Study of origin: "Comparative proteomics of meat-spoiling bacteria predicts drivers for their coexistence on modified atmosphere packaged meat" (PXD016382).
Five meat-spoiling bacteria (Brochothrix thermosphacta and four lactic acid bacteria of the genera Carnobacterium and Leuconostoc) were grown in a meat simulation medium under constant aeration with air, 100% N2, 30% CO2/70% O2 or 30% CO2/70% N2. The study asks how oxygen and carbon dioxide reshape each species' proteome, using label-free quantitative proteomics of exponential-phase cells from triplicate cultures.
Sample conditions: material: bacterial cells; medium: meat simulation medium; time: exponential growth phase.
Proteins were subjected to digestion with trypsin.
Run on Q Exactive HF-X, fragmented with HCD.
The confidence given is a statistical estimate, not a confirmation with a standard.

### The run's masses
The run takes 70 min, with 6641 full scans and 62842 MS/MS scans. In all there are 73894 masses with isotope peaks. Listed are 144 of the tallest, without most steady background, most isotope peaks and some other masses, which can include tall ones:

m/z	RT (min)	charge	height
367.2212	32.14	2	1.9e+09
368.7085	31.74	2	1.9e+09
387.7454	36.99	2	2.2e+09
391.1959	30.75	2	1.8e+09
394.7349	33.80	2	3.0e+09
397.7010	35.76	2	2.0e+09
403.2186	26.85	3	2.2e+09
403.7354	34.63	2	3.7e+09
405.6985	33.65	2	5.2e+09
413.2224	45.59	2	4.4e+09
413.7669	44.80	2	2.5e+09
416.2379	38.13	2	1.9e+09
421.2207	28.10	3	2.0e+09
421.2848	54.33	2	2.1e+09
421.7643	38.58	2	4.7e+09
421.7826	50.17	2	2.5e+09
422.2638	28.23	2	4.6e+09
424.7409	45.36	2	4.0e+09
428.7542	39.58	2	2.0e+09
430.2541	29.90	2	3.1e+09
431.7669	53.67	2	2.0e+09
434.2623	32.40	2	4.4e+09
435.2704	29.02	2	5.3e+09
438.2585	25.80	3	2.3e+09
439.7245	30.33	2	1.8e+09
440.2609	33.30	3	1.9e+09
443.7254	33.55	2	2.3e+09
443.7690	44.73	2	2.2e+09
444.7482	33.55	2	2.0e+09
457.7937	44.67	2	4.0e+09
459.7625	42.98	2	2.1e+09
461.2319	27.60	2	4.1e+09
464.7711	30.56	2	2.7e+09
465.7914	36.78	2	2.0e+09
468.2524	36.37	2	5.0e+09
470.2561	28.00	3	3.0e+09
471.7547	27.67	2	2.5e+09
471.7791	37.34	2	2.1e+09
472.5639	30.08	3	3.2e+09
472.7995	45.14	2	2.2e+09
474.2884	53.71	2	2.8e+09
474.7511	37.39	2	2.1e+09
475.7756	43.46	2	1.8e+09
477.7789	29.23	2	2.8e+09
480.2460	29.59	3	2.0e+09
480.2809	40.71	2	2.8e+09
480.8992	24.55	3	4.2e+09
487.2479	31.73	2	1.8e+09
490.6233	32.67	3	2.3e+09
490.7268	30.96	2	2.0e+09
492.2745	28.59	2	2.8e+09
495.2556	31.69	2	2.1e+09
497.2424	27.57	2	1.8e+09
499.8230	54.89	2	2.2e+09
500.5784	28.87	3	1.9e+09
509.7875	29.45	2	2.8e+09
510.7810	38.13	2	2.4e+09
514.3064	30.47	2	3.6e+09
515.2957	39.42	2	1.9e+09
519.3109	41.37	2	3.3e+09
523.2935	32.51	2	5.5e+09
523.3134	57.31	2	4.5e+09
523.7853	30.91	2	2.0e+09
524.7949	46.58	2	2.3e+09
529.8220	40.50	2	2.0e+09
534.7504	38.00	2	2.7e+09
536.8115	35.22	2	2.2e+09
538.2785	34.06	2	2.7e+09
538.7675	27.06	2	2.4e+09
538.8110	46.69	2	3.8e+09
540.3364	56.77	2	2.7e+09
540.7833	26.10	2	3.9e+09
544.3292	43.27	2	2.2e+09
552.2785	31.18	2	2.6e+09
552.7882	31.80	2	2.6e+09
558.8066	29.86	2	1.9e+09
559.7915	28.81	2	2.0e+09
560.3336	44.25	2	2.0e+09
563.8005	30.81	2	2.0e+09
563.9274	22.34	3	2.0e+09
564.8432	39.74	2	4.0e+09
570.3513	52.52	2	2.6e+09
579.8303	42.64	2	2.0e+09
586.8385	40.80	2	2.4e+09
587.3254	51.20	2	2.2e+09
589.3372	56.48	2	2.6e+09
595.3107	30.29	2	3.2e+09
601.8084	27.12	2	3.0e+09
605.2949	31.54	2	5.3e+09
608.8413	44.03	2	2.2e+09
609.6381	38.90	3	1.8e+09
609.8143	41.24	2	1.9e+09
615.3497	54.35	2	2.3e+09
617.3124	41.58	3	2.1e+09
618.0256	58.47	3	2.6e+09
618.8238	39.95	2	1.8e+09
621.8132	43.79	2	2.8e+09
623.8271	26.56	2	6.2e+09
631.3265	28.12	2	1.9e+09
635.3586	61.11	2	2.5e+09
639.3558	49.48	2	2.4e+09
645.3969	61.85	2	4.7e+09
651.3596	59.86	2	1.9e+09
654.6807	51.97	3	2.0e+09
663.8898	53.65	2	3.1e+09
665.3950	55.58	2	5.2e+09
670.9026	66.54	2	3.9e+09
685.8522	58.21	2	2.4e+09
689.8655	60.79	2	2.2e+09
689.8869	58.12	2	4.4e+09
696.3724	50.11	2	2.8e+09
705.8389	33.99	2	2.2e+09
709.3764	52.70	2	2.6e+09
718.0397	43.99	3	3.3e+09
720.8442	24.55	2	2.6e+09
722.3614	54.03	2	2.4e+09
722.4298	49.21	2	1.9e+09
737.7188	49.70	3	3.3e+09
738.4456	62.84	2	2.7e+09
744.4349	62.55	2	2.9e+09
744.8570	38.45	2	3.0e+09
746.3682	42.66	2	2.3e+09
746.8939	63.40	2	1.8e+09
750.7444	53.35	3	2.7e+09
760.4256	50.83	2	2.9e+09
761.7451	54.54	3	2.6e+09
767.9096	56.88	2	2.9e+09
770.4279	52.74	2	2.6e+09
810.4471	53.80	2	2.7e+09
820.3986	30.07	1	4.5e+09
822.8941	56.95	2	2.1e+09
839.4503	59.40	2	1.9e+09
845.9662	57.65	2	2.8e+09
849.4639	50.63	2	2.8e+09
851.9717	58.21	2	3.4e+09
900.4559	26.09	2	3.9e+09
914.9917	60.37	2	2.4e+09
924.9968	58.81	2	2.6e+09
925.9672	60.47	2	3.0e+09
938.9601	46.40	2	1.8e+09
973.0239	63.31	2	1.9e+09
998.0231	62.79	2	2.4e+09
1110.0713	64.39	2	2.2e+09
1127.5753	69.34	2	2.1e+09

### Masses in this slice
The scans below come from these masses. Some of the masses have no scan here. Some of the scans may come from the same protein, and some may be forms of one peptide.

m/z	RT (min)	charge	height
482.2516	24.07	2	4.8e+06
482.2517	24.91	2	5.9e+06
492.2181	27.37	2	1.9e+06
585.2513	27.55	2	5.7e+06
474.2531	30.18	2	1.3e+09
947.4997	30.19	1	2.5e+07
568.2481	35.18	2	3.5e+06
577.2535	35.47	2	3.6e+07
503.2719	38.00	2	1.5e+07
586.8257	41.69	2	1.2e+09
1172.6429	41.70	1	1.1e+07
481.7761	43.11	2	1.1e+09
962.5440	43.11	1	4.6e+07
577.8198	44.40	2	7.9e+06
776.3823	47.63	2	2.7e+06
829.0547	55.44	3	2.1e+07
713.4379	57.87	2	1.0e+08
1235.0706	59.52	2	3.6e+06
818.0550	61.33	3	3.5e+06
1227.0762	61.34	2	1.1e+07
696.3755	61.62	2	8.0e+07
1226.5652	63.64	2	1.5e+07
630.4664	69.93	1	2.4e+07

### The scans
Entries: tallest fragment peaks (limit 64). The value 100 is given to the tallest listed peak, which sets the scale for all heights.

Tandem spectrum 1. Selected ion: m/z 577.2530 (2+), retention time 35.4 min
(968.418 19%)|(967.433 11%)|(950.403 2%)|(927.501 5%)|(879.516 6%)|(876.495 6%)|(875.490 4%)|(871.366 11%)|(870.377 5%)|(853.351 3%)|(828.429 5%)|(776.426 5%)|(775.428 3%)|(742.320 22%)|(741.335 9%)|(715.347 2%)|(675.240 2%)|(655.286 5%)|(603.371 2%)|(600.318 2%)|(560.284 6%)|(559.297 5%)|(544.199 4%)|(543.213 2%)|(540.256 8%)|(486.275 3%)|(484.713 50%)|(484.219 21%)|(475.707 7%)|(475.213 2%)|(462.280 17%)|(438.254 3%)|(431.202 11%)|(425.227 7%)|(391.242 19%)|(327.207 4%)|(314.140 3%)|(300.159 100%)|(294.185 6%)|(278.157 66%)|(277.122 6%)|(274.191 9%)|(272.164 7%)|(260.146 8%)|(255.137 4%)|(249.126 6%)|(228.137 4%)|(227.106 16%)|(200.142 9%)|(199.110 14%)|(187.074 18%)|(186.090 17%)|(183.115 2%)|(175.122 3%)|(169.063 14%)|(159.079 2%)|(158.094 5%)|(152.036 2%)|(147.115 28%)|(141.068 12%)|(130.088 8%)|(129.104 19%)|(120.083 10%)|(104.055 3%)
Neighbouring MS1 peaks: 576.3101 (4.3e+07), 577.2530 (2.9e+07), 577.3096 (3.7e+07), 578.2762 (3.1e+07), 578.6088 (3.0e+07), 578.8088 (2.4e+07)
Sequences that fit:
1. ANPESN[+0.9840]DMFK | very strong, 99%
Source protein: UPF0342 protein RAK27_15575 (RAK27_15575, A0AAW9JTA1)
Fragment ions: 104.055: immonium M, 120.083: immonium F, 129.104: y1-18, 130.088: y1-17, 147.115: y1, 158.094: a2, 169.063: b2-17, 186.090: b2, 294.185: y2, 314.140: PES internal, 425.227: y3, 475.707: y8-18^2+, 484.713: y8^2+, 540.256: y4, 544.199: PESN[+0.9840]D internal, 655.286: y5, 675.240: PESN[+0.9840]DM internal, 742.320: y6, 853.351: y7-18, 871.366: y7, 950.403: y8-18, 968.418: y8

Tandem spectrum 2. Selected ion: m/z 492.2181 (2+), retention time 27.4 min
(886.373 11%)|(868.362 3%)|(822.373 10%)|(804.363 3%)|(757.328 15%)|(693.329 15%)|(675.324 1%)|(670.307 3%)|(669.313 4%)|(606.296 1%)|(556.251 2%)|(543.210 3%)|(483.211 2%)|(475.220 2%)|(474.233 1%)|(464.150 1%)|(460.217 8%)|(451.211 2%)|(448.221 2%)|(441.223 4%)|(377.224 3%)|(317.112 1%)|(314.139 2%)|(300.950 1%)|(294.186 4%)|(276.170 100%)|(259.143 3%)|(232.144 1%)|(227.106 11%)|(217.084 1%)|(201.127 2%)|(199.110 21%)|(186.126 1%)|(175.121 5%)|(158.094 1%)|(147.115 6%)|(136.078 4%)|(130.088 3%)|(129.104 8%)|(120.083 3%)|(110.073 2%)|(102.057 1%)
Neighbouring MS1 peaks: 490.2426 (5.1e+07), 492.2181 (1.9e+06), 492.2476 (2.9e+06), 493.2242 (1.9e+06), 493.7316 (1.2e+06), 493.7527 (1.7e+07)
Sequences that fit:
1. PESNDM[+15.9949]FK | very strong, 99%
Source protein: UPF0342 protein RAK27_15575 (RAK27_15575, A0AAW9JTA1)
Fragment ions: 102.057: immonium E, 120.083: immonium F, 129.104: y1-18, 130.088: y1-17, 147.115: y1, 199.110: a2, 227.106: b2, 294.186: y2, 314.139: b3, 317.112: SND internal, 377.224: y3-64, 441.223: y3, 460.217: parent-64^2+, 464.150: SNDM[+15.9949] internal, 483.211: parent-18^2+, 543.210: b5, 556.251: y4, 606.296: y5-64, 693.329: y6-64, 757.328: y6, 822.373: y7-64, 868.362: y7-18, 886.373: y7

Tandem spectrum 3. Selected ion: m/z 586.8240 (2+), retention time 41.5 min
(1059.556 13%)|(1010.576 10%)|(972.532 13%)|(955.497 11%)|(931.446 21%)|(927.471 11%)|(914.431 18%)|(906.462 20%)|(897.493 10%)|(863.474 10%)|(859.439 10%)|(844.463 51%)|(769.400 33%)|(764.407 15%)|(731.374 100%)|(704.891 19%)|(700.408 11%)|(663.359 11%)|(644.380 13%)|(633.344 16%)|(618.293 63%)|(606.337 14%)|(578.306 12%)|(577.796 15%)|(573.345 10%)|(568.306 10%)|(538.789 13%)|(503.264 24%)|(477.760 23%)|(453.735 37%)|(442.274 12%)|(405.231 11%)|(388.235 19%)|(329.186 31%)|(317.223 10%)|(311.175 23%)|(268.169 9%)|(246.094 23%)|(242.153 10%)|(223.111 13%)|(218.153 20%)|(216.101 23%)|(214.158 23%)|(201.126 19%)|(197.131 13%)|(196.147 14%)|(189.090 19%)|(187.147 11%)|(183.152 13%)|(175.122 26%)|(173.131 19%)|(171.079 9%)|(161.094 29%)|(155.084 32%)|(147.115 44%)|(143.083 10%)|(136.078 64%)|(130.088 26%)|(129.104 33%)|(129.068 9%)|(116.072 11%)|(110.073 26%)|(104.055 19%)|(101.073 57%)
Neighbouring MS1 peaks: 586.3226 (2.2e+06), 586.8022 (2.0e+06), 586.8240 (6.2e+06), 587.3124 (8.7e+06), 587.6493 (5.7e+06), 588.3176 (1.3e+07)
Sequences that fit:
1. LSQLIDDVNR | very strong, 99%
Source protein: UPF0342 protein RAK27_15575 (RAK27_15575, A0AAW9JTA1)
Fragment ions: 101.073: immonium Q, 173.131: a2, 175.122: y1, 201.126: b2, 311.175: b3-18, 329.186: b3, 388.235: y3, 442.274: b4, 477.760: y8-18^2+, 503.264: y4, 578.306: parent-17^2+, 618.293: y5, 731.374: y6, 844.463: y7, 955.497: y8-17, 972.532: y8, 1059.556: y9
Likely co-fragmented peptide: FRDLTPEQQADVIAR (3+, m/z 586.98): 573.345: y5, 633.344: b5, 644.380: y6, 859.439: b7

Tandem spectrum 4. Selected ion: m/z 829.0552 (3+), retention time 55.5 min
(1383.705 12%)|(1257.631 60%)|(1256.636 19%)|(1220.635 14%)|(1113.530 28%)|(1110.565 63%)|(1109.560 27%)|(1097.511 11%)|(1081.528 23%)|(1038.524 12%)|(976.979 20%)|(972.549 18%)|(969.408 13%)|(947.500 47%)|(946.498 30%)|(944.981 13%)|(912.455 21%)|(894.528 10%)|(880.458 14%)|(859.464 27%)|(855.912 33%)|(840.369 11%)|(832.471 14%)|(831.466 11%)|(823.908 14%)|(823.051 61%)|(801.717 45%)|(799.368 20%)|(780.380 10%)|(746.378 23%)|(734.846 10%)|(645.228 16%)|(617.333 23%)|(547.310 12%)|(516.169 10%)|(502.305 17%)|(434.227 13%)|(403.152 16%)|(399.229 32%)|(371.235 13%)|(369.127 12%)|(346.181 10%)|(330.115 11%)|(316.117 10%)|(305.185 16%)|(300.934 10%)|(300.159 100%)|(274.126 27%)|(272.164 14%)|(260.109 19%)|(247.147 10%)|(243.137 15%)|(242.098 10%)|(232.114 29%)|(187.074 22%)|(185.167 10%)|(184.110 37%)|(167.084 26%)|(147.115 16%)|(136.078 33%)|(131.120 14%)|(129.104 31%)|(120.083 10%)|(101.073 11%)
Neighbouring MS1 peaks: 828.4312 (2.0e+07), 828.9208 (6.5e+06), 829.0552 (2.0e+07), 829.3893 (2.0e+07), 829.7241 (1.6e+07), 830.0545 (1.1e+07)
Sequences that fit:
1. QMSGEEILEEEIKEAQEM[+15.9949]AM[+15.9949]K | very strong, 99%
Source protein: UPF0342 protein RAK27_15575 (RAK27_15575, A0AAW9JTA1)
Fragment ions: 101.073: a1, 129.104: y1-18, 147.115: y1, 232.114: a2, 242.098: b2-18, 260.109: b2, 316.117: GEE internal, 330.115: b3-17, 371.235: EIK internal, 403.152: SGEE internal, 645.228: b6-17, 734.846: y12^2+, 799.368: y13^2+, 823.051: parent-18^3+, 823.908: y14-64^2+, 840.369: y7, 855.912: y14^2+, 880.458: y15-64^2+, 912.455: y15^2+, 944.981: y16-64^2+, 969.408: y8, 976.979: y16^2+, 1081.528: y19-64^2+, 1097.511: y9, 1113.530: y19^2+

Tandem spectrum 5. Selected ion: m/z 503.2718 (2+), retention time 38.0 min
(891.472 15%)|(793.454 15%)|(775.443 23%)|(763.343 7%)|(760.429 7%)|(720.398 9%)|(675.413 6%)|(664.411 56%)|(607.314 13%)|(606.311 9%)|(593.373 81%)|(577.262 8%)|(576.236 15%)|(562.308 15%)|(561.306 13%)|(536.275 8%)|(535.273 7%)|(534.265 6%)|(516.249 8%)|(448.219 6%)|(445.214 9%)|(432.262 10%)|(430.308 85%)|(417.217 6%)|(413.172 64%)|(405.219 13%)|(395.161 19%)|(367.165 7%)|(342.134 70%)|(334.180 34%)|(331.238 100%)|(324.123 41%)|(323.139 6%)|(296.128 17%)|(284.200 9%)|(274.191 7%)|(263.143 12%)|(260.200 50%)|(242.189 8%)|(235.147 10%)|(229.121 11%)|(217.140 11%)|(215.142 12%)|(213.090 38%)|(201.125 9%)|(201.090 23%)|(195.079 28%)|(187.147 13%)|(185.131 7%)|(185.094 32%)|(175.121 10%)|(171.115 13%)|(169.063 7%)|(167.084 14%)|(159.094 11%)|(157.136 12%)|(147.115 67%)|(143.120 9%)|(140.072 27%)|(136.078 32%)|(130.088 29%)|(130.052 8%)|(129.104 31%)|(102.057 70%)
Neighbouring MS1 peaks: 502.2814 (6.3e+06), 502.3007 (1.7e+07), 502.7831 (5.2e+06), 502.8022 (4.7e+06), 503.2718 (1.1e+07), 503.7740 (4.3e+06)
Sequences that fit:
1. ET[-18.0106]EAYVALK | weak, 60%
2. E[-18.0106]TEAYVALK | very weak, 25%
The site of the modification is ambiguous.
Source protein: UPF0342 protein RAK27_15575 (RAK27_15575, A0AAW9JTA1)
Fragment ions under the best match: 102.057: a1, 129.104: y1-18, 130.088: y1-17, 136.078: immonium Y, 143.120: VA-28 internal, 147.115: y1, 157.136: AL-28 internal, 171.115: VA internal, 185.094: a2, 185.131: AL internal, 195.079: b2-18, 201.090: EA internal, 213.090: b2, 235.147: YV-28 internal, 242.189: y2-18, 260.200: y2, 263.143: YV internal, 284.200: VAL internal, 324.123: b3-18, 331.238: y3, 334.180: AYV internal, 342.134: b3, 395.161: b4-18, 405.219: AYVA internal, 413.172: b4, 430.308: y4, 576.236: b5, 593.373: y5, 664.411: y6, 775.443: y7-18, 793.454: y7

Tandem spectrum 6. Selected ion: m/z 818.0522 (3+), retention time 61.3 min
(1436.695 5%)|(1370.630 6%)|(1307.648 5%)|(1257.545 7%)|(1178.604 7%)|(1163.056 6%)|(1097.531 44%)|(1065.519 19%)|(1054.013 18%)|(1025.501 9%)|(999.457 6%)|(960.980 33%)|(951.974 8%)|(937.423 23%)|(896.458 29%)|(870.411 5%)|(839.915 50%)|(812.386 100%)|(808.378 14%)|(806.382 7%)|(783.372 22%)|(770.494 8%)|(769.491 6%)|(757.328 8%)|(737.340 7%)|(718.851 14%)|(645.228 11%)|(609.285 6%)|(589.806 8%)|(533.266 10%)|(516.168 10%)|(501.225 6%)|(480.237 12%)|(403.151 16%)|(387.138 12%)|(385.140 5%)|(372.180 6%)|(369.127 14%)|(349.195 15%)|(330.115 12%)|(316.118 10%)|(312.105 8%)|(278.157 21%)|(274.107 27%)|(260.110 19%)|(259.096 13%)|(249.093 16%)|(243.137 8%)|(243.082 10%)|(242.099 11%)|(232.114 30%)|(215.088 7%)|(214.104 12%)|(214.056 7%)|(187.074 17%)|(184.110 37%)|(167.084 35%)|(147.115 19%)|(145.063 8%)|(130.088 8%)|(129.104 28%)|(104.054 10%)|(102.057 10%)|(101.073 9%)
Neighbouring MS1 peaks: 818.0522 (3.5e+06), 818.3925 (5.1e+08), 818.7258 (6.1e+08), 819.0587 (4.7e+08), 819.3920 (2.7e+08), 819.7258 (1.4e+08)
Sequences that fit:
1. [-17.0265]-QM[+15.9949]SGEEILEEEIKEAQEMAMK | strong, 90%
Source protein: UPF0342 protein RAK27_15575 (RAK27_15575, A0AAW9JTA1)
Fragment ions: 101.073: immonium Q, 102.057: immonium E, 104.054: immonium M, 129.104: y1-18, 130.088: y1-17, 145.063: SG internal, 147.115: y1, 187.074: GE internal, 243.137: EI internal, 259.096: EE internal, 274.107: SGE internal, 278.157: y2, 316.118: GEE internal, 349.195: y3, 372.180: EEI internal, 403.151: SGEE internal, 480.237: y4, 501.225: LEEE internal, 533.266: y9^2+, 589.806: y10^2+, 609.285: y5, 718.851: y12^2+, 737.340: y6, 783.372: y13^2+, 808.378: y7, 839.915: y14^2+, 896.458: y15^2+, 937.423: y8, 951.974: y16-18^2+, 960.980: y16^2+, 1025.501: y17^2+, 1054.013: y18^2+, 1065.519: y9, 1097.531: y19^2+, 1178.604: y10, 1307.648: y11, 1436.695: y12

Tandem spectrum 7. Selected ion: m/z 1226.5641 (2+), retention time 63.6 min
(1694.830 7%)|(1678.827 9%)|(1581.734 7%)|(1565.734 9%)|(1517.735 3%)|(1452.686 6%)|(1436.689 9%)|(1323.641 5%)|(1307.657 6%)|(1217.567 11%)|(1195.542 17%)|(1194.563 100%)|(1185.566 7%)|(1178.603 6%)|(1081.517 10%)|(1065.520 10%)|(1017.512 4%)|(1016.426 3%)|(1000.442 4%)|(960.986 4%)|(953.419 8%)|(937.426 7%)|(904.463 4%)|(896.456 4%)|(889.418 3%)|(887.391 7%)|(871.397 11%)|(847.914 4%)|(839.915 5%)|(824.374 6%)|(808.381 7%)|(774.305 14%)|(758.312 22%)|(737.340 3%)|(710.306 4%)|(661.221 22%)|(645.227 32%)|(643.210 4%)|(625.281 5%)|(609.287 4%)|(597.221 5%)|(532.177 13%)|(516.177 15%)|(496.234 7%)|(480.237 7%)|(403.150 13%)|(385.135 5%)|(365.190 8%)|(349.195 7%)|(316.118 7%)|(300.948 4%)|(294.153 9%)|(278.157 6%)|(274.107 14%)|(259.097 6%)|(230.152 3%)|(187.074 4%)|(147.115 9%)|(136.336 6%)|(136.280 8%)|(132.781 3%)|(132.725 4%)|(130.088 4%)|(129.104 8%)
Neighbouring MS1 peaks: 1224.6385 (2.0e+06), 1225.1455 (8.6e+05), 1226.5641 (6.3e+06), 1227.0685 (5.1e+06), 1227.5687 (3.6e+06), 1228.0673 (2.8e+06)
The same neutral mass as scan 6, in a different charge state, but 2 min later. The peaks in common include that scan's y8, y9, y10, y11, y12, y14^2+, y15^2+ and y16^2+.
Sequences that fit:
1. [-17.0265]-QM[+15.9949]SGEEILEEEIKEAQEMAMK | very strong, 99%
Source protein: UPF0342 protein RAK27_15575 (RAK27_15575, A0AAW9JTA1)
Fragment ions: 129.104: y1-18, 130.088: y1-17, 147.115: y1, 274.107: SGE internal, 278.157: y2, 316.118: GEE internal, 349.195: y3, 403.150: SGEE internal, 480.237: y4, 532.177: b5, 597.221: b6-64, 609.287: y5, 643.210: b6-18, 661.221: b6, 710.306: b7-64, 737.340: y6, 774.305: b7, 808.381: y7, 839.915: y14^2+, 887.391: b8, 896.456: y15^2+, 937.426: y8, 960.986: y16^2+, 1016.426: b9, 1065.520: y9, 1178.603: y10, 1194.563: parent-64^2+, 1217.567: parent-18^2+, 1307.657: y11, 1436.689: y12, 1565.734: y13, 1678.827: y14

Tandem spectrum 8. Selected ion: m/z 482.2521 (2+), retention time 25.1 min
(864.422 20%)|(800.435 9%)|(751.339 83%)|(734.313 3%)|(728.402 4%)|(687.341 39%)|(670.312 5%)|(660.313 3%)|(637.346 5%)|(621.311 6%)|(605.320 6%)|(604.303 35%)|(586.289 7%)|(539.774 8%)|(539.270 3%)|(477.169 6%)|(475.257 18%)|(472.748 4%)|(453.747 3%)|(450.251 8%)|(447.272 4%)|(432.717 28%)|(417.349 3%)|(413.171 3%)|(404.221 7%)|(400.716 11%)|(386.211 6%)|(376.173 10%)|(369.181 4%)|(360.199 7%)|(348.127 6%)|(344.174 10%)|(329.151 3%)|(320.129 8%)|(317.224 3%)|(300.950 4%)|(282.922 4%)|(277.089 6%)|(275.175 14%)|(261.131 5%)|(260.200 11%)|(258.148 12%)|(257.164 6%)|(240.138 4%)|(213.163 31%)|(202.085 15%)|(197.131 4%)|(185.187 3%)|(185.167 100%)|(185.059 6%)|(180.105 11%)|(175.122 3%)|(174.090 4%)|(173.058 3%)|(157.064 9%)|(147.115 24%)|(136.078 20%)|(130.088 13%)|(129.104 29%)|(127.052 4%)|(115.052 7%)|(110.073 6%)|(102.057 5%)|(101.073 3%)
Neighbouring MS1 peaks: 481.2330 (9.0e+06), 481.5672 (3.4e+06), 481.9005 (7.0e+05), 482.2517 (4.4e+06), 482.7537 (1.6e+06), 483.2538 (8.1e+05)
Sequences that fit:
1. VLM[+15.9949]EAEQK | very strong, 99%
Source protein: UPF0342 protein RAK27_15575 (RAK27_15575, A0AAW9JTA1)
Fragment ions: 101.073: immonium Q, 102.057: immonium E, 129.104: y1-18, 130.088: y1-17, 147.115: y1, 185.167: a2, 213.163: b2, 257.164: y2-18, 258.148: y2-17, 261.131: LM[+15.9949] internal, 275.175: y2, 277.089: M[+15.9949]E internal, 329.151: AEQ internal, 344.174: y6-64^2+, 348.127: M[+15.9949]EA internal, 360.199: b3, 376.173: y6^2+, 386.211: y3-18, 400.716: y7-64^2+, 404.221: y3, 432.717: y7^2+, 450.251: parent-64^2+, 475.257: y4, 477.169: M[+15.9949]EAE internal, 586.289: y5-18, 604.303: y5, 687.341: y6-64, 734.313: y6-17, 751.339: y6, 864.422: y7

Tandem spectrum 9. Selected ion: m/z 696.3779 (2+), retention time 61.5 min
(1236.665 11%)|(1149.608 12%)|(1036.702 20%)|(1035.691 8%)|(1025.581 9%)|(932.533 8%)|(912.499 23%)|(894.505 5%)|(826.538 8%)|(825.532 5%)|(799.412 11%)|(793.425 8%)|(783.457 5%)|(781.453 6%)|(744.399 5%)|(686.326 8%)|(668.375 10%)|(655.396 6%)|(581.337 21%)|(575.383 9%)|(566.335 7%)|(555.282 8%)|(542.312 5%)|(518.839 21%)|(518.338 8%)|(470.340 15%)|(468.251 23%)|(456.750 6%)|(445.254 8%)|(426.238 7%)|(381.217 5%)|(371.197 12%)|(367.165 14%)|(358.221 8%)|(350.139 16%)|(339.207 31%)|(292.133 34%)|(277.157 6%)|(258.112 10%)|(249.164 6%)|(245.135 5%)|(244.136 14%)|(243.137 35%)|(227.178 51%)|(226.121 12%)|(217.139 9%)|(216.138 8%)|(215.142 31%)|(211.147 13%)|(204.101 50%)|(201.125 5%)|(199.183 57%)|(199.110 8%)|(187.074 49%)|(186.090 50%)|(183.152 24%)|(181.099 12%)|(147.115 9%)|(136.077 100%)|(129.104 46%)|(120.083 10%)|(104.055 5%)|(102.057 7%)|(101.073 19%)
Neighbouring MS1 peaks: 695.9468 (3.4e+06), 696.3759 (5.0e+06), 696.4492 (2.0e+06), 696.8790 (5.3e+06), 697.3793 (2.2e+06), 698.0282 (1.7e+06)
Sequences that fit:
1. IIMSPIQELYQG | very strong, 99%
Source protein: UPF0342 protein RAK27_15575 (RAK27_15575, A0AAW9JTA1)
Fragment ions: 101.073: immonium Q, 102.057: immonium E, 104.055: immonium M, 136.077: immonium Y, 186.090: y2-18, 187.074: y2-17, 199.183: a2, 204.101: y2, 227.178: b2, 339.207: PIQ internal, 350.139: y3-17, 358.221: b3, 367.165: y3, 371.197: IQE internal, 426.238: SPIQ internal, 445.254: b4, 468.251: PIQE internal, 542.312: b5, 581.337: PIQEL internal, 655.396: b6, 744.399: PIQELY internal, 783.457: b7, 912.499: b8, 1025.581: b9

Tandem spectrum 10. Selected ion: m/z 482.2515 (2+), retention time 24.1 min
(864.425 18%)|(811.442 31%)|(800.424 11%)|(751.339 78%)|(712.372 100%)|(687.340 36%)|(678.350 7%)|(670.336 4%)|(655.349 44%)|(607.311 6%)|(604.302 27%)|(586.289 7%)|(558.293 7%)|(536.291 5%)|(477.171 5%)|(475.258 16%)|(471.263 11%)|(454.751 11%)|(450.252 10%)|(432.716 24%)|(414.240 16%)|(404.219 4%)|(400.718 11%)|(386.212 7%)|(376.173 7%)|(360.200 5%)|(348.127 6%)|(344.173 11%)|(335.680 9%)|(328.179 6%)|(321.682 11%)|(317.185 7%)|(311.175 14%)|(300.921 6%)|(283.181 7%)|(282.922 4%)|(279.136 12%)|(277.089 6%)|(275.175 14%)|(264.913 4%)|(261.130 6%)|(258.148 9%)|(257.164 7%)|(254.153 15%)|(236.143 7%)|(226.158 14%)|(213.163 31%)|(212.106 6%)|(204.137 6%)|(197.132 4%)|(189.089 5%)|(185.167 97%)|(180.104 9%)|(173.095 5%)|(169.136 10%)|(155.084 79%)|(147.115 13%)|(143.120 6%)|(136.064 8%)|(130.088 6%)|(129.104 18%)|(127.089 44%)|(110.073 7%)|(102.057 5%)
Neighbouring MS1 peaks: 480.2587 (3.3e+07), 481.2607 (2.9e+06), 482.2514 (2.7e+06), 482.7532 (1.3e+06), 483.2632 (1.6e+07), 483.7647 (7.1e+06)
Same precursor as scan 8. Shared peaks include that scan's y2, y3, y4, y5, y6, y6^2+, y7 and y7^2+.
Sequences that fit:
1. VLM[+15.9949]EAEQK | very strong, 99%
Source protein: UPF0342 protein RAK27_15575 (RAK27_15575, A0AAW9JTA1)
Fragment ions: 102.057: immonium E, 129.104: y1-18, 130.088: y1-17, 147.115: y1, 185.167: a2, 213.163: b2, 257.164: y2-18, 258.148: y2-17, 275.175: y2, 344.173: y6-64^2+, 348.127: M[+15.9949]EA internal, 360.200: b3, 376.173: y6^2+, 386.212: y3-18, 400.718: y7-64^2+, 404.219: y3, 432.716: y7^2+, 450.252: parent-64^2+, 475.258: y4, 477.171: M[+15.9949]EAE internal, 586.289: y5-18, 604.302: y5, 687.340: y6-64, 751.339: y6, 800.424: y7-64, 864.425: y7

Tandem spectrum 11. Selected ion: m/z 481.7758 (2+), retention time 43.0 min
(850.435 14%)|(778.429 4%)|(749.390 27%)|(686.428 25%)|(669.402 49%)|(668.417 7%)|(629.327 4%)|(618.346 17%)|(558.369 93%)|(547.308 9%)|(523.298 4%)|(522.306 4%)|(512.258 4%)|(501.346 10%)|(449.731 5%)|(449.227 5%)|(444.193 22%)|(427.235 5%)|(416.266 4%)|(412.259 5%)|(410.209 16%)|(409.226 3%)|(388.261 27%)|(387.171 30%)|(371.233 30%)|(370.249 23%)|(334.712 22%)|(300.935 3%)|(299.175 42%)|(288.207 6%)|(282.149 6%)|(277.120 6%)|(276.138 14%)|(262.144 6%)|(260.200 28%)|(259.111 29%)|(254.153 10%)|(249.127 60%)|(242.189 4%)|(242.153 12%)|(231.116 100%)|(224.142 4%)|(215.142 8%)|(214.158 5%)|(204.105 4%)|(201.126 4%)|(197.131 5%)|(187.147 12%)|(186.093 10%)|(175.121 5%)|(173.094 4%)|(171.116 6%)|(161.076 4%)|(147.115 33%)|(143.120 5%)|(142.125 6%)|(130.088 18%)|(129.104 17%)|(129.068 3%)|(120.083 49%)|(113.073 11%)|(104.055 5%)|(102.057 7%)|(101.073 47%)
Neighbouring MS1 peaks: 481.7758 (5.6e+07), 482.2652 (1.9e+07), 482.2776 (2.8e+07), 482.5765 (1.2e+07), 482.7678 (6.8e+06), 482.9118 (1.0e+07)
Sequences that fit:
1. EFQGIQIK | very strong, 99%
Source protein: UPF0342 protein RAK27_15575 (RAK27_15575, A0AAW9JTA1)
Fragment ions: 101.073: immonium Q, 102.057: a1, 120.083: immonium F, 129.104: y1-18, 130.088: y1-17, 143.120: GI-28 internal, 147.115: y1, 171.116: GI internal, 214.158: IQ-28 internal, 242.153: IQ internal, 242.189: y2-18, 249.127: a2, 259.111: b2-18, 260.200: y2, 276.138: FQ internal, 277.120: b2, 299.175: QGI internal, 370.249: y3-18, 371.233: y3-17, 387.171: b3-18, 388.261: y3, 412.259: GIQI internal, 427.235: QGIQ internal, 444.193: b4-18, 501.346: y4, 558.369: y5, 669.402: y6-17, 686.428: y6

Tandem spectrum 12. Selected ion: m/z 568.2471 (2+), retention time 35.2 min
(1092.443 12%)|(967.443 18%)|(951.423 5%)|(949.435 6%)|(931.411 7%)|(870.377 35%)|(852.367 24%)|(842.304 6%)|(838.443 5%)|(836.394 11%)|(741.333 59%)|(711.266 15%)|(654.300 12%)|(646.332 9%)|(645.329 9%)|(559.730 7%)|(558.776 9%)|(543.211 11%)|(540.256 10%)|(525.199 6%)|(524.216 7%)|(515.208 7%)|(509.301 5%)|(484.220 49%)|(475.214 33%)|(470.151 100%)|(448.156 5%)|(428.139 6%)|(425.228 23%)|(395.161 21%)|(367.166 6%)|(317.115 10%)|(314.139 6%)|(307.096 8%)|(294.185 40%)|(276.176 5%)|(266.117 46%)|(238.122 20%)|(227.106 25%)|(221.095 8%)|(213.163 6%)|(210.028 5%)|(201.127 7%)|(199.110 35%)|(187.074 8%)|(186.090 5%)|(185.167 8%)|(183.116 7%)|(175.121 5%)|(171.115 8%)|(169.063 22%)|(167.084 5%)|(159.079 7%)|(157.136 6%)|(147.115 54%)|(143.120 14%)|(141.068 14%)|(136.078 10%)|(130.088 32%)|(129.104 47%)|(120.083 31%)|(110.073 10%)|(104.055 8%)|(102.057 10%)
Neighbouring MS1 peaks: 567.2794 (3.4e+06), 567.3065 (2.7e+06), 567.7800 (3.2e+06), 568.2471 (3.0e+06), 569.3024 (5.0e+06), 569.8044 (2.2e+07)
Against scan 1, this peptide measures about 18.01 Da lighter. The peaks in common include scan 1's y1, y2, y3 and y4.
Sequences that fit:
1. AN[-17.0265]PESNDMFK | moderate, 75%
2. none of these | very weak, 25%
Source protein: UPF0342 protein RAK27_15575 (RAK27_15575, A0AAW9JTA1), if the peptide is right
Fragment ions: 102.057: immonium E, 104.055: immonium M, 120.083: immonium F, 129.104: y1-18, 130.088: y1-17, 141.068: a2, 147.115: y1, 169.063: b2, 199.110: PE-28 internal, 227.106: PE internal, 238.122: a3, 266.117: b3, 276.176: y2-18, 294.185: y2, 314.139: PES internal, 317.115: SND internal, 367.166: a4, 395.161: b4, 425.228: y3, 448.156: SNDM internal, 475.214: y8-18^2+, 484.220: y8^2+, 524.216: y9-17^2+, 540.256: y4, 543.211: PESND internal, 559.730: parent-17^2+, 654.300: y5, 711.266: b7, 741.333: y6, 842.304: b8, 852.367: y7-18, 870.377: y7

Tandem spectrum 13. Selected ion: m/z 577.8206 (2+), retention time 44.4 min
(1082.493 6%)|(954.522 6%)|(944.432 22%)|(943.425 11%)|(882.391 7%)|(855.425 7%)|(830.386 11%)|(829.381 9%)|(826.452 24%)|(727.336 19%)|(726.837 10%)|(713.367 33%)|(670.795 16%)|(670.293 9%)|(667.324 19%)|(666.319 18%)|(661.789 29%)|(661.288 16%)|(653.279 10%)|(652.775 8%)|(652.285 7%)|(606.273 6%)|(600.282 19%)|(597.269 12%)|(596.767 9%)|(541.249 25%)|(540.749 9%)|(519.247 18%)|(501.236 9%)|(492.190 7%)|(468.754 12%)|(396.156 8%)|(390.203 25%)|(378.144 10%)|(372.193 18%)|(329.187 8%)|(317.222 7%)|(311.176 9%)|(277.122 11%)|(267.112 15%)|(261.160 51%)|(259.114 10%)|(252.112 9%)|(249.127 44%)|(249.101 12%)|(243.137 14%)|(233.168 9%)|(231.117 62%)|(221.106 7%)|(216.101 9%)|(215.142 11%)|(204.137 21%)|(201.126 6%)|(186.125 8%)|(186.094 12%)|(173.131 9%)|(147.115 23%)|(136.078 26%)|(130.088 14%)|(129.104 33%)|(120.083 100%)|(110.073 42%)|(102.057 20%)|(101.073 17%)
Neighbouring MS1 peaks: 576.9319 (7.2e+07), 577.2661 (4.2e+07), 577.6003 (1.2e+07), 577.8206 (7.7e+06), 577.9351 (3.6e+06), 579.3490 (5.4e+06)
Sequences that fit:
1. LSQLID[-18.0106]DVNR | very weak, 20%
2. LSQLIDD[-18.0106]VNR | very weak, 20%
3. none of these | weak, 60%
The site of the modification is ambiguous.
Source protein: UPF0342 protein RAK27_15575 (RAK27_15575, A0AAW9JTA1), if the peptide is right
Fragment ions under the best match: 101.073: immonium Q, 173.131: a2, 201.126: b2, 311.176: b3-18, 329.187: b3, 468.754: y8-18^2+, 600.282: y5, 713.367: y6, 826.452: y7

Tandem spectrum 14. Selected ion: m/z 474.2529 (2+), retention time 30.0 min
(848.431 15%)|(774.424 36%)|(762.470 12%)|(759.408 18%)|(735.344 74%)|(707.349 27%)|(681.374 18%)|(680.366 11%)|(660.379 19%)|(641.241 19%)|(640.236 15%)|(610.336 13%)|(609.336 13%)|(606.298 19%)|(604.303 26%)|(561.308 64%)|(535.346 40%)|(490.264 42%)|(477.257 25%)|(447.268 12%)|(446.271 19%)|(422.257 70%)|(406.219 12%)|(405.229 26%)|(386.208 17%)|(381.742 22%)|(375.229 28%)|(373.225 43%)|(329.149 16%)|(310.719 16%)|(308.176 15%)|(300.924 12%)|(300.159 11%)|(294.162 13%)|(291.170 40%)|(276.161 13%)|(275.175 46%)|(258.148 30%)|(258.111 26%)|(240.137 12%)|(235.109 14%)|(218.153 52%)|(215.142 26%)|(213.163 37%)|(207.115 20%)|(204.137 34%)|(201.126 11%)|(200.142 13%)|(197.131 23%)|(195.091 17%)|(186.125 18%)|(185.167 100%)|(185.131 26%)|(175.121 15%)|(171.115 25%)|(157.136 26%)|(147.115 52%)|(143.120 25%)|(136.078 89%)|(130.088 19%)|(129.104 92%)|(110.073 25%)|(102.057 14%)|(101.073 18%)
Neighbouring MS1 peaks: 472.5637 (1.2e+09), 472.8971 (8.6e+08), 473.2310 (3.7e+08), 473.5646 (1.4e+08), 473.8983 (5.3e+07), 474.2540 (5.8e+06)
Relative to scan 10, the neutral mass is about 16.00 Da lighter. Recurring here: that scan's b2, y1, y2 and y5. Shifted by that mass: that scan's y6 to 735.344, y7 to 848.431.
Sequences that fit:
1. VLMEAEQK | very strong, 99%
Source protein: UPF0342 protein RAK27_15575 (RAK27_15575, A0AAW9JTA1)
Fragment ions: 101.073: immonium Q, 102.057: immonium E, 129.104: y1-18, 130.088: y1-17, 147.115: y1, 185.167: a2, 213.163: b2, 258.148: y2-17, 275.175: y2, 329.149: AEQ internal, 386.208: y3-18, 604.303: y5, 735.344: y6, 848.431: y7

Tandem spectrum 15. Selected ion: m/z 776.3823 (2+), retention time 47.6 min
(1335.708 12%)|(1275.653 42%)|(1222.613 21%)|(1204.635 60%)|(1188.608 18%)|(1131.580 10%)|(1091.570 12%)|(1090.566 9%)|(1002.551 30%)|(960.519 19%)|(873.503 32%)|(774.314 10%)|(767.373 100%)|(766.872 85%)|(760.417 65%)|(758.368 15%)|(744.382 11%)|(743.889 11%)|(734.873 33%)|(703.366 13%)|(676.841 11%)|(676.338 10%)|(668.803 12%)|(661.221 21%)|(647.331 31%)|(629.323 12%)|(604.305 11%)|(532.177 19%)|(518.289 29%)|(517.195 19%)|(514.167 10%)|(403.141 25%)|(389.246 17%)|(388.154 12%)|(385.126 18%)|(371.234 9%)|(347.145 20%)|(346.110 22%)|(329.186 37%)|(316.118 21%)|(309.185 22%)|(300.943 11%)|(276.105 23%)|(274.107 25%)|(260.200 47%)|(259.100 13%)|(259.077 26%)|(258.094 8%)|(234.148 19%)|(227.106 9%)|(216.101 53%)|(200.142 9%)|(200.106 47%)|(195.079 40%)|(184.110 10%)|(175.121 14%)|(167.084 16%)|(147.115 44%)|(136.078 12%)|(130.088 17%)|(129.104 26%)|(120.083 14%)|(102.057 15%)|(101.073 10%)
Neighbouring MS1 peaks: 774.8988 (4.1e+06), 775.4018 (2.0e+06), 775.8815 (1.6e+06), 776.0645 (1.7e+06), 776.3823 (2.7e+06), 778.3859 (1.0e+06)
Sequences that fit:
1. QM[+15.9949]SGEEILEEEIK isolated at M+1 | very strong, 99%
Source protein: UPF0342 protein RAK27_15575 (RAK27_15575, A0AAW9JTA1)
Fragment ions: 101.073: a1, 102.057: immonium E, 129.104: y1-18, 130.088: y1-17, 147.115: y1, 258.094: b2-18, 259.077: b2-17, 260.200: y2, 274.107: SGE internal, 276.105: b2, 316.118: GEE internal, 346.110: b3-17, 371.234: y3-18, 389.246: y3, 518.289: y4, 532.177: b5-17, 629.323: y5-18, 647.331: y5, 661.221: b6-17, 760.417: y6, 766.872: parent-18^2+, 767.373: parent-17^2+, 774.314: b7-17, 873.503: y7, 1002.551: y8, 1131.580: y9, 1188.608: y10, 1275.653: y11

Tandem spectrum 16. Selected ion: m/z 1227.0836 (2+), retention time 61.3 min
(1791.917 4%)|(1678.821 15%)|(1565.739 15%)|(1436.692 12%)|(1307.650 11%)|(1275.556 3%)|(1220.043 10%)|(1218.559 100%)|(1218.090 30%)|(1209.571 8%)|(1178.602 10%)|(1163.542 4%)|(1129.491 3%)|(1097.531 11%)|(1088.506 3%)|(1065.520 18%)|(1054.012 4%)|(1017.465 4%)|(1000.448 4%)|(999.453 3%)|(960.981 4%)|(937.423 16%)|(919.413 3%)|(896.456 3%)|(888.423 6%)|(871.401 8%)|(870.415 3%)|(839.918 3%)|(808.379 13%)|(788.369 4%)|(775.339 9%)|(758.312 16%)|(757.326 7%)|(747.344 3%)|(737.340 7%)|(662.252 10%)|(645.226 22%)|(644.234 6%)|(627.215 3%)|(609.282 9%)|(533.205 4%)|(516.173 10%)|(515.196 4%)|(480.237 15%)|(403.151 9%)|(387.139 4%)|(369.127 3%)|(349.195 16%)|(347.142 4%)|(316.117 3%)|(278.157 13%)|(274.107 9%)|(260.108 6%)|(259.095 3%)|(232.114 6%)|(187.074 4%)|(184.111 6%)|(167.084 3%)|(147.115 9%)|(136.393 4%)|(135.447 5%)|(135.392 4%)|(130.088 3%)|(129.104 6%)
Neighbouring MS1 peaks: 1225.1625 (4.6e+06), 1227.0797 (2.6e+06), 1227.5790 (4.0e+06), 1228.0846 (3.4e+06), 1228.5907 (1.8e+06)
Relative to scan 4, this peptide measures about 31.99 Da lighter. The peaks in common include that scan's b2 and y1. Moved by the same mass, divided by the ion's charge: that scan's y7 to 808.379, y8 to 937.423, y9 to 1065.520, y14^2+ to 839.918, y15^2+ to 896.456.
Sequences that fit:
1. QMSGEEILEEEIKEAQEMAMK | very strong, 99%
Source protein: UPF0342 protein RAK27_15575 (RAK27_15575, A0AAW9JTA1)
Fragment ions: 129.104: y1-18, 130.088: y1-17, 147.115: y1, 187.074: GE internal, 232.114: a2, 259.095: EE internal, 260.108: b2, 274.107: SGE internal, 278.157: y2, 316.117: GEE internal, 347.142: b3, 349.195: y3, 387.139: b4-17, 403.151: SGEE internal, 480.237: y4, 515.196: b5-18, 533.205: b5, 609.282: y5, 645.226: b6-17, 662.252: b6, 737.340: y6, 747.344: a7, 757.326: b7-18, 758.312: b7-17, 775.339: b7, 808.379: y7, 839.918: y14^2+, 870.415: b8-18, 871.401: b8-17, 888.423: b8, 896.456: y15^2+, 919.413: y8-18, 937.423: y8, 960.981: y16^2+, 999.453: b9-18, 1000.448: b9-17, 1017.465: b9, 1054.012: y18^2+, 1065.520: y9, 1088.506: b19^2+, 1097.531: y19^2+, 1129.491: b10-17, 1178.602: y10, 1218.559: parent-17^2+, 1275.556: b11, 1307.650: y11, 1436.692: y12, 1565.739: y13, 1678.821: y14, 1791.917: y15

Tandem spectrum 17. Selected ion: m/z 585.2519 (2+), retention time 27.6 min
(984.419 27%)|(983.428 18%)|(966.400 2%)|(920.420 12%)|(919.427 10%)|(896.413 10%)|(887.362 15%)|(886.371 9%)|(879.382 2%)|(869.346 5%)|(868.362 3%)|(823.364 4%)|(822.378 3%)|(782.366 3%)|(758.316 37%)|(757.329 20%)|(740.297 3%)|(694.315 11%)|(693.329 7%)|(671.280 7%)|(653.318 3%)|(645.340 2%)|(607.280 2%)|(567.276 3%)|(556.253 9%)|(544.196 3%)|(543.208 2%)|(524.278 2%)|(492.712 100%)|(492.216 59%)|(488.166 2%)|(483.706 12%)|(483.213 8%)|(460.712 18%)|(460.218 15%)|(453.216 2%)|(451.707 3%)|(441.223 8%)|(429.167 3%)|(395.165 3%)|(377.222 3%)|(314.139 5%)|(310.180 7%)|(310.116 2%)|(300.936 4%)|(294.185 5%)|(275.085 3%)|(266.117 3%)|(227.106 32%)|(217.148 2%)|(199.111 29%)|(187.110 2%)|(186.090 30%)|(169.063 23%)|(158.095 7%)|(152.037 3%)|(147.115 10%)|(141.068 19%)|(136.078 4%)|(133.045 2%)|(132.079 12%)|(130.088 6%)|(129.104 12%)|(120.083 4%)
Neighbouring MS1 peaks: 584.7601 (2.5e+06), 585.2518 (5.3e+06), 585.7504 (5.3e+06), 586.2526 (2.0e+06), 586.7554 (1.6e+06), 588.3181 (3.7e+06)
Relative to scan 1, this peptide measures about 16.00 Da heavier. The peaks in common include scan 1's b2, y1 and y2. Shifted by that mass: that scan's y3 to 441.223, y4 to 556.253, y5 to 671.280, y6 to 758.316, y7 to 887.362.
Sequences that fit:
1. ANPESN[+0.9840]DM[+15.9949]FK | very strong, 99%
Source protein: UPF0342 protein RAK27_15575 (RAK27_15575, A0AAW9JTA1)
Fragment ions: 120.083: immonium F, 129.104: y1-18, 130.088: y1-17, 147.115: y1, 158.095: a2, 169.063: b2-17, 186.090: b2, 199.111: PE-28 internal, 227.106: PE internal, 266.117: b3-17, 294.185: y2, 314.139: PES internal, 377.222: y3-64, 395.165: b4-17, 429.167: PESN[+0.9840] internal, 441.223: y3, 460.712: y8-64^2+, 483.706: y8-18^2+, 492.712: y8^2+, 544.196: PESN[+0.9840]D internal, 556.253: y4, 607.280: y5-64, 671.280: y5, 694.315: y6-64, 740.297: y6-18, 758.316: y6, 823.364: y7-64, 869.346: y7-18, 887.362: y7, 920.420: y8-64, 966.400: y8-18, 984.419: y8

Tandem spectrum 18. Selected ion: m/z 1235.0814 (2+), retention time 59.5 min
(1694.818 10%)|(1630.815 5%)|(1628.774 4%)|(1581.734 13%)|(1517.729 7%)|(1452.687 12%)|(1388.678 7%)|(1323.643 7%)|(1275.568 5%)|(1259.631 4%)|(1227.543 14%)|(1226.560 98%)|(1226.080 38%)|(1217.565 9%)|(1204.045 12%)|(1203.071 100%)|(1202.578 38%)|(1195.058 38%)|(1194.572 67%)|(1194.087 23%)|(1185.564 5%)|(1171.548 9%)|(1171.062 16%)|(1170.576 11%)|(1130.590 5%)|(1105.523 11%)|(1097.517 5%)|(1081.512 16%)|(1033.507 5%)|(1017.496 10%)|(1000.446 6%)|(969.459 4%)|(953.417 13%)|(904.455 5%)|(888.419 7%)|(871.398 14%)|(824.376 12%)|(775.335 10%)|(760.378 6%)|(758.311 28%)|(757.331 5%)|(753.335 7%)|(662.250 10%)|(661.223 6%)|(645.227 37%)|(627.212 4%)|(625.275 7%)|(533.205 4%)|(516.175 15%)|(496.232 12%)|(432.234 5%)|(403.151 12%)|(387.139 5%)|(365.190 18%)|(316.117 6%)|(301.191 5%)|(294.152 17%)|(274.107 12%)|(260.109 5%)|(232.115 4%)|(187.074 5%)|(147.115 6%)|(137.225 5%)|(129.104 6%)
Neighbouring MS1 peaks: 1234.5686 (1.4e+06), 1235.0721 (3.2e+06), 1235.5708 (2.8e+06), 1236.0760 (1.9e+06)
Relative to scan 4, this peptide measures about 16.00 Da lighter. Recurring here: that scan's b2 and y1. Shifted by that mass, divided by the ion's charge: scan 4's y7 to 824.376, y8 to 953.417, y9 to 1081.512, y15^2+ to 904.455, y19^2+ to 1105.523.
Sequences that fit:
1. QMSGEEILEEEIKEAQEMAM[+15.9949]K | very strong, 99%
Source protein: UPF0342 protein RAK27_15575 (RAK27_15575, A0AAW9JTA1)
Fragment ions: 129.104: y1-18, 147.115: y1, 187.074: GE internal, 232.115: a2, 260.109: b2, 274.107: SGE internal, 294.152: y2, 301.191: y3-64, 316.117: GEE internal, 365.190: y3, 387.139: b4-17, 403.151: SGEE internal, 432.234: y4-64, 496.232: y4, 533.205: b5, 625.275: y5, 645.227: b6-17, 662.250: b6, 753.335: y6, 757.331: b7-18, 758.311: b7-17, 760.378: y7-64, 775.335: b7, 824.376: y7, 871.398: b8-17, 888.419: b8, 904.455: y15^2+, 953.417: y8, 1000.446: b9-17, 1033.507: y17^2+, 1081.512: y9, 1105.523: y19^2+, 1203.071: parent-64^2+, 1226.080: parent-18^2+, 1226.560: parent-17^2+, 1275.568: b11, 1323.643: y11, 1452.687: y12, 1517.729: y13-64, 1581.734: y13, 1630.815: y14-64, 1694.818: y14

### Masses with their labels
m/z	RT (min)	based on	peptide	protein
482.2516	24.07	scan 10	VLM[+15.9949]EAEQK	UPF0342 protein RAK27_15575 (A0AAW9JTA1)
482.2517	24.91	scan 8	VLM[+15.9949]EAEQK	UPF0342 protein RAK27_15575 (A0AAW9JTA1)
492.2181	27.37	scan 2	PESNDM[+15.9949]FK	UPF0342 protein RAK27_15575 (A0AAW9JTA1)
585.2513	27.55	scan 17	ANPESN[+0.9840]DM[+15.9949]FK	UPF0342 protein RAK27_15575 (A0AAW9JTA1)
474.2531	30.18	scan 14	VLMEAEQK	UPF0342 protein RAK27_15575 (A0AAW9JTA1)
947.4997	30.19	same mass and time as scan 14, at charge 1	VLMEAEQK	UPF0342 protein RAK27_15575 (A0AAW9JTA1)
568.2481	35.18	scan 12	AN[-17.0265]PESNDMFK (uncertain)	UPF0342 protein RAK27_15575 (A0AAW9JTA1), if the peptide is right
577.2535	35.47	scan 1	ANPESN[+0.9840]DMFK	UPF0342 protein RAK27_15575 (A0AAW9JTA1)
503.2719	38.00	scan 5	ET[-18.0106]EAYVALK (site uncertain)	UPF0342 protein RAK27_15575 (A0AAW9JTA1)
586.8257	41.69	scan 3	LSQLIDDVNR	UPF0342 protein RAK27_15575 (A0AAW9JTA1)
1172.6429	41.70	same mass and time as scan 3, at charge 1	LSQLIDDVNR	UPF0342 protein RAK27_15575 (A0AAW9JTA1)
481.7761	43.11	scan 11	EFQGIQIK	UPF0342 protein RAK27_15575 (A0AAW9JTA1)
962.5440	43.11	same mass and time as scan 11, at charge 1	EFQGIQIK	UPF0342 protein RAK27_15575 (A0AAW9JTA1)
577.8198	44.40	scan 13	LSQLID[-18.0106]DVNR (only a guess)	UPF0342 protein RAK27_15575 (A0AAW9JTA1), if the peptide is right
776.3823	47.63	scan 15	QM[+15.9949]SGEEILEEEIK isolated at M+1	UPF0342 protein RAK27_15575 (A0AAW9JTA1)
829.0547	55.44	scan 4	QMSGEEILEEEIKEAQEM[+15.9949]AM[+15.9949]K	UPF0342 protein RAK27_15575 (A0AAW9JTA1)
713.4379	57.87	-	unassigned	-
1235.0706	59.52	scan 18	QMSGEEILEEEIKEAQEMAM[+15.9949]K	UPF0342 protein RAK27_15575 (A0AAW9JTA1)
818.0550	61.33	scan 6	[-17.0265]-QM[+15.9949]SGEEILEEEIKEAQEMAMK	UPF0342 protein RAK27_15575 (A0AAW9JTA1)
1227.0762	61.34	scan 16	QMSGEEILEEEIKEAQEMAMK	UPF0342 protein RAK27_15575 (A0AAW9JTA1)
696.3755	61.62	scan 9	IIMSPIQELYQG	UPF0342 protein RAK27_15575 (A0AAW9JTA1)
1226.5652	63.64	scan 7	[-17.0265]-QM[+15.9949]SGEEILEEEIKEAQEMAMK	UPF0342 protein RAK27_15575 (A0AAW9JTA1)
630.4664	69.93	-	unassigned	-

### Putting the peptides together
- Scans 1, 2, 3, 4, 5, 6, 7, 8, 9, 10, 11, 14, 15, 16, 17 and 18: 9 peptides of UPF0342 protein RAK27_15575 (RAK27_15575, A0AAW9JTA1). These scans cover residues 18-26, 34-51, 56-76 and 85-114 of its 114 residues. Scans 12 and 13 may belong here too.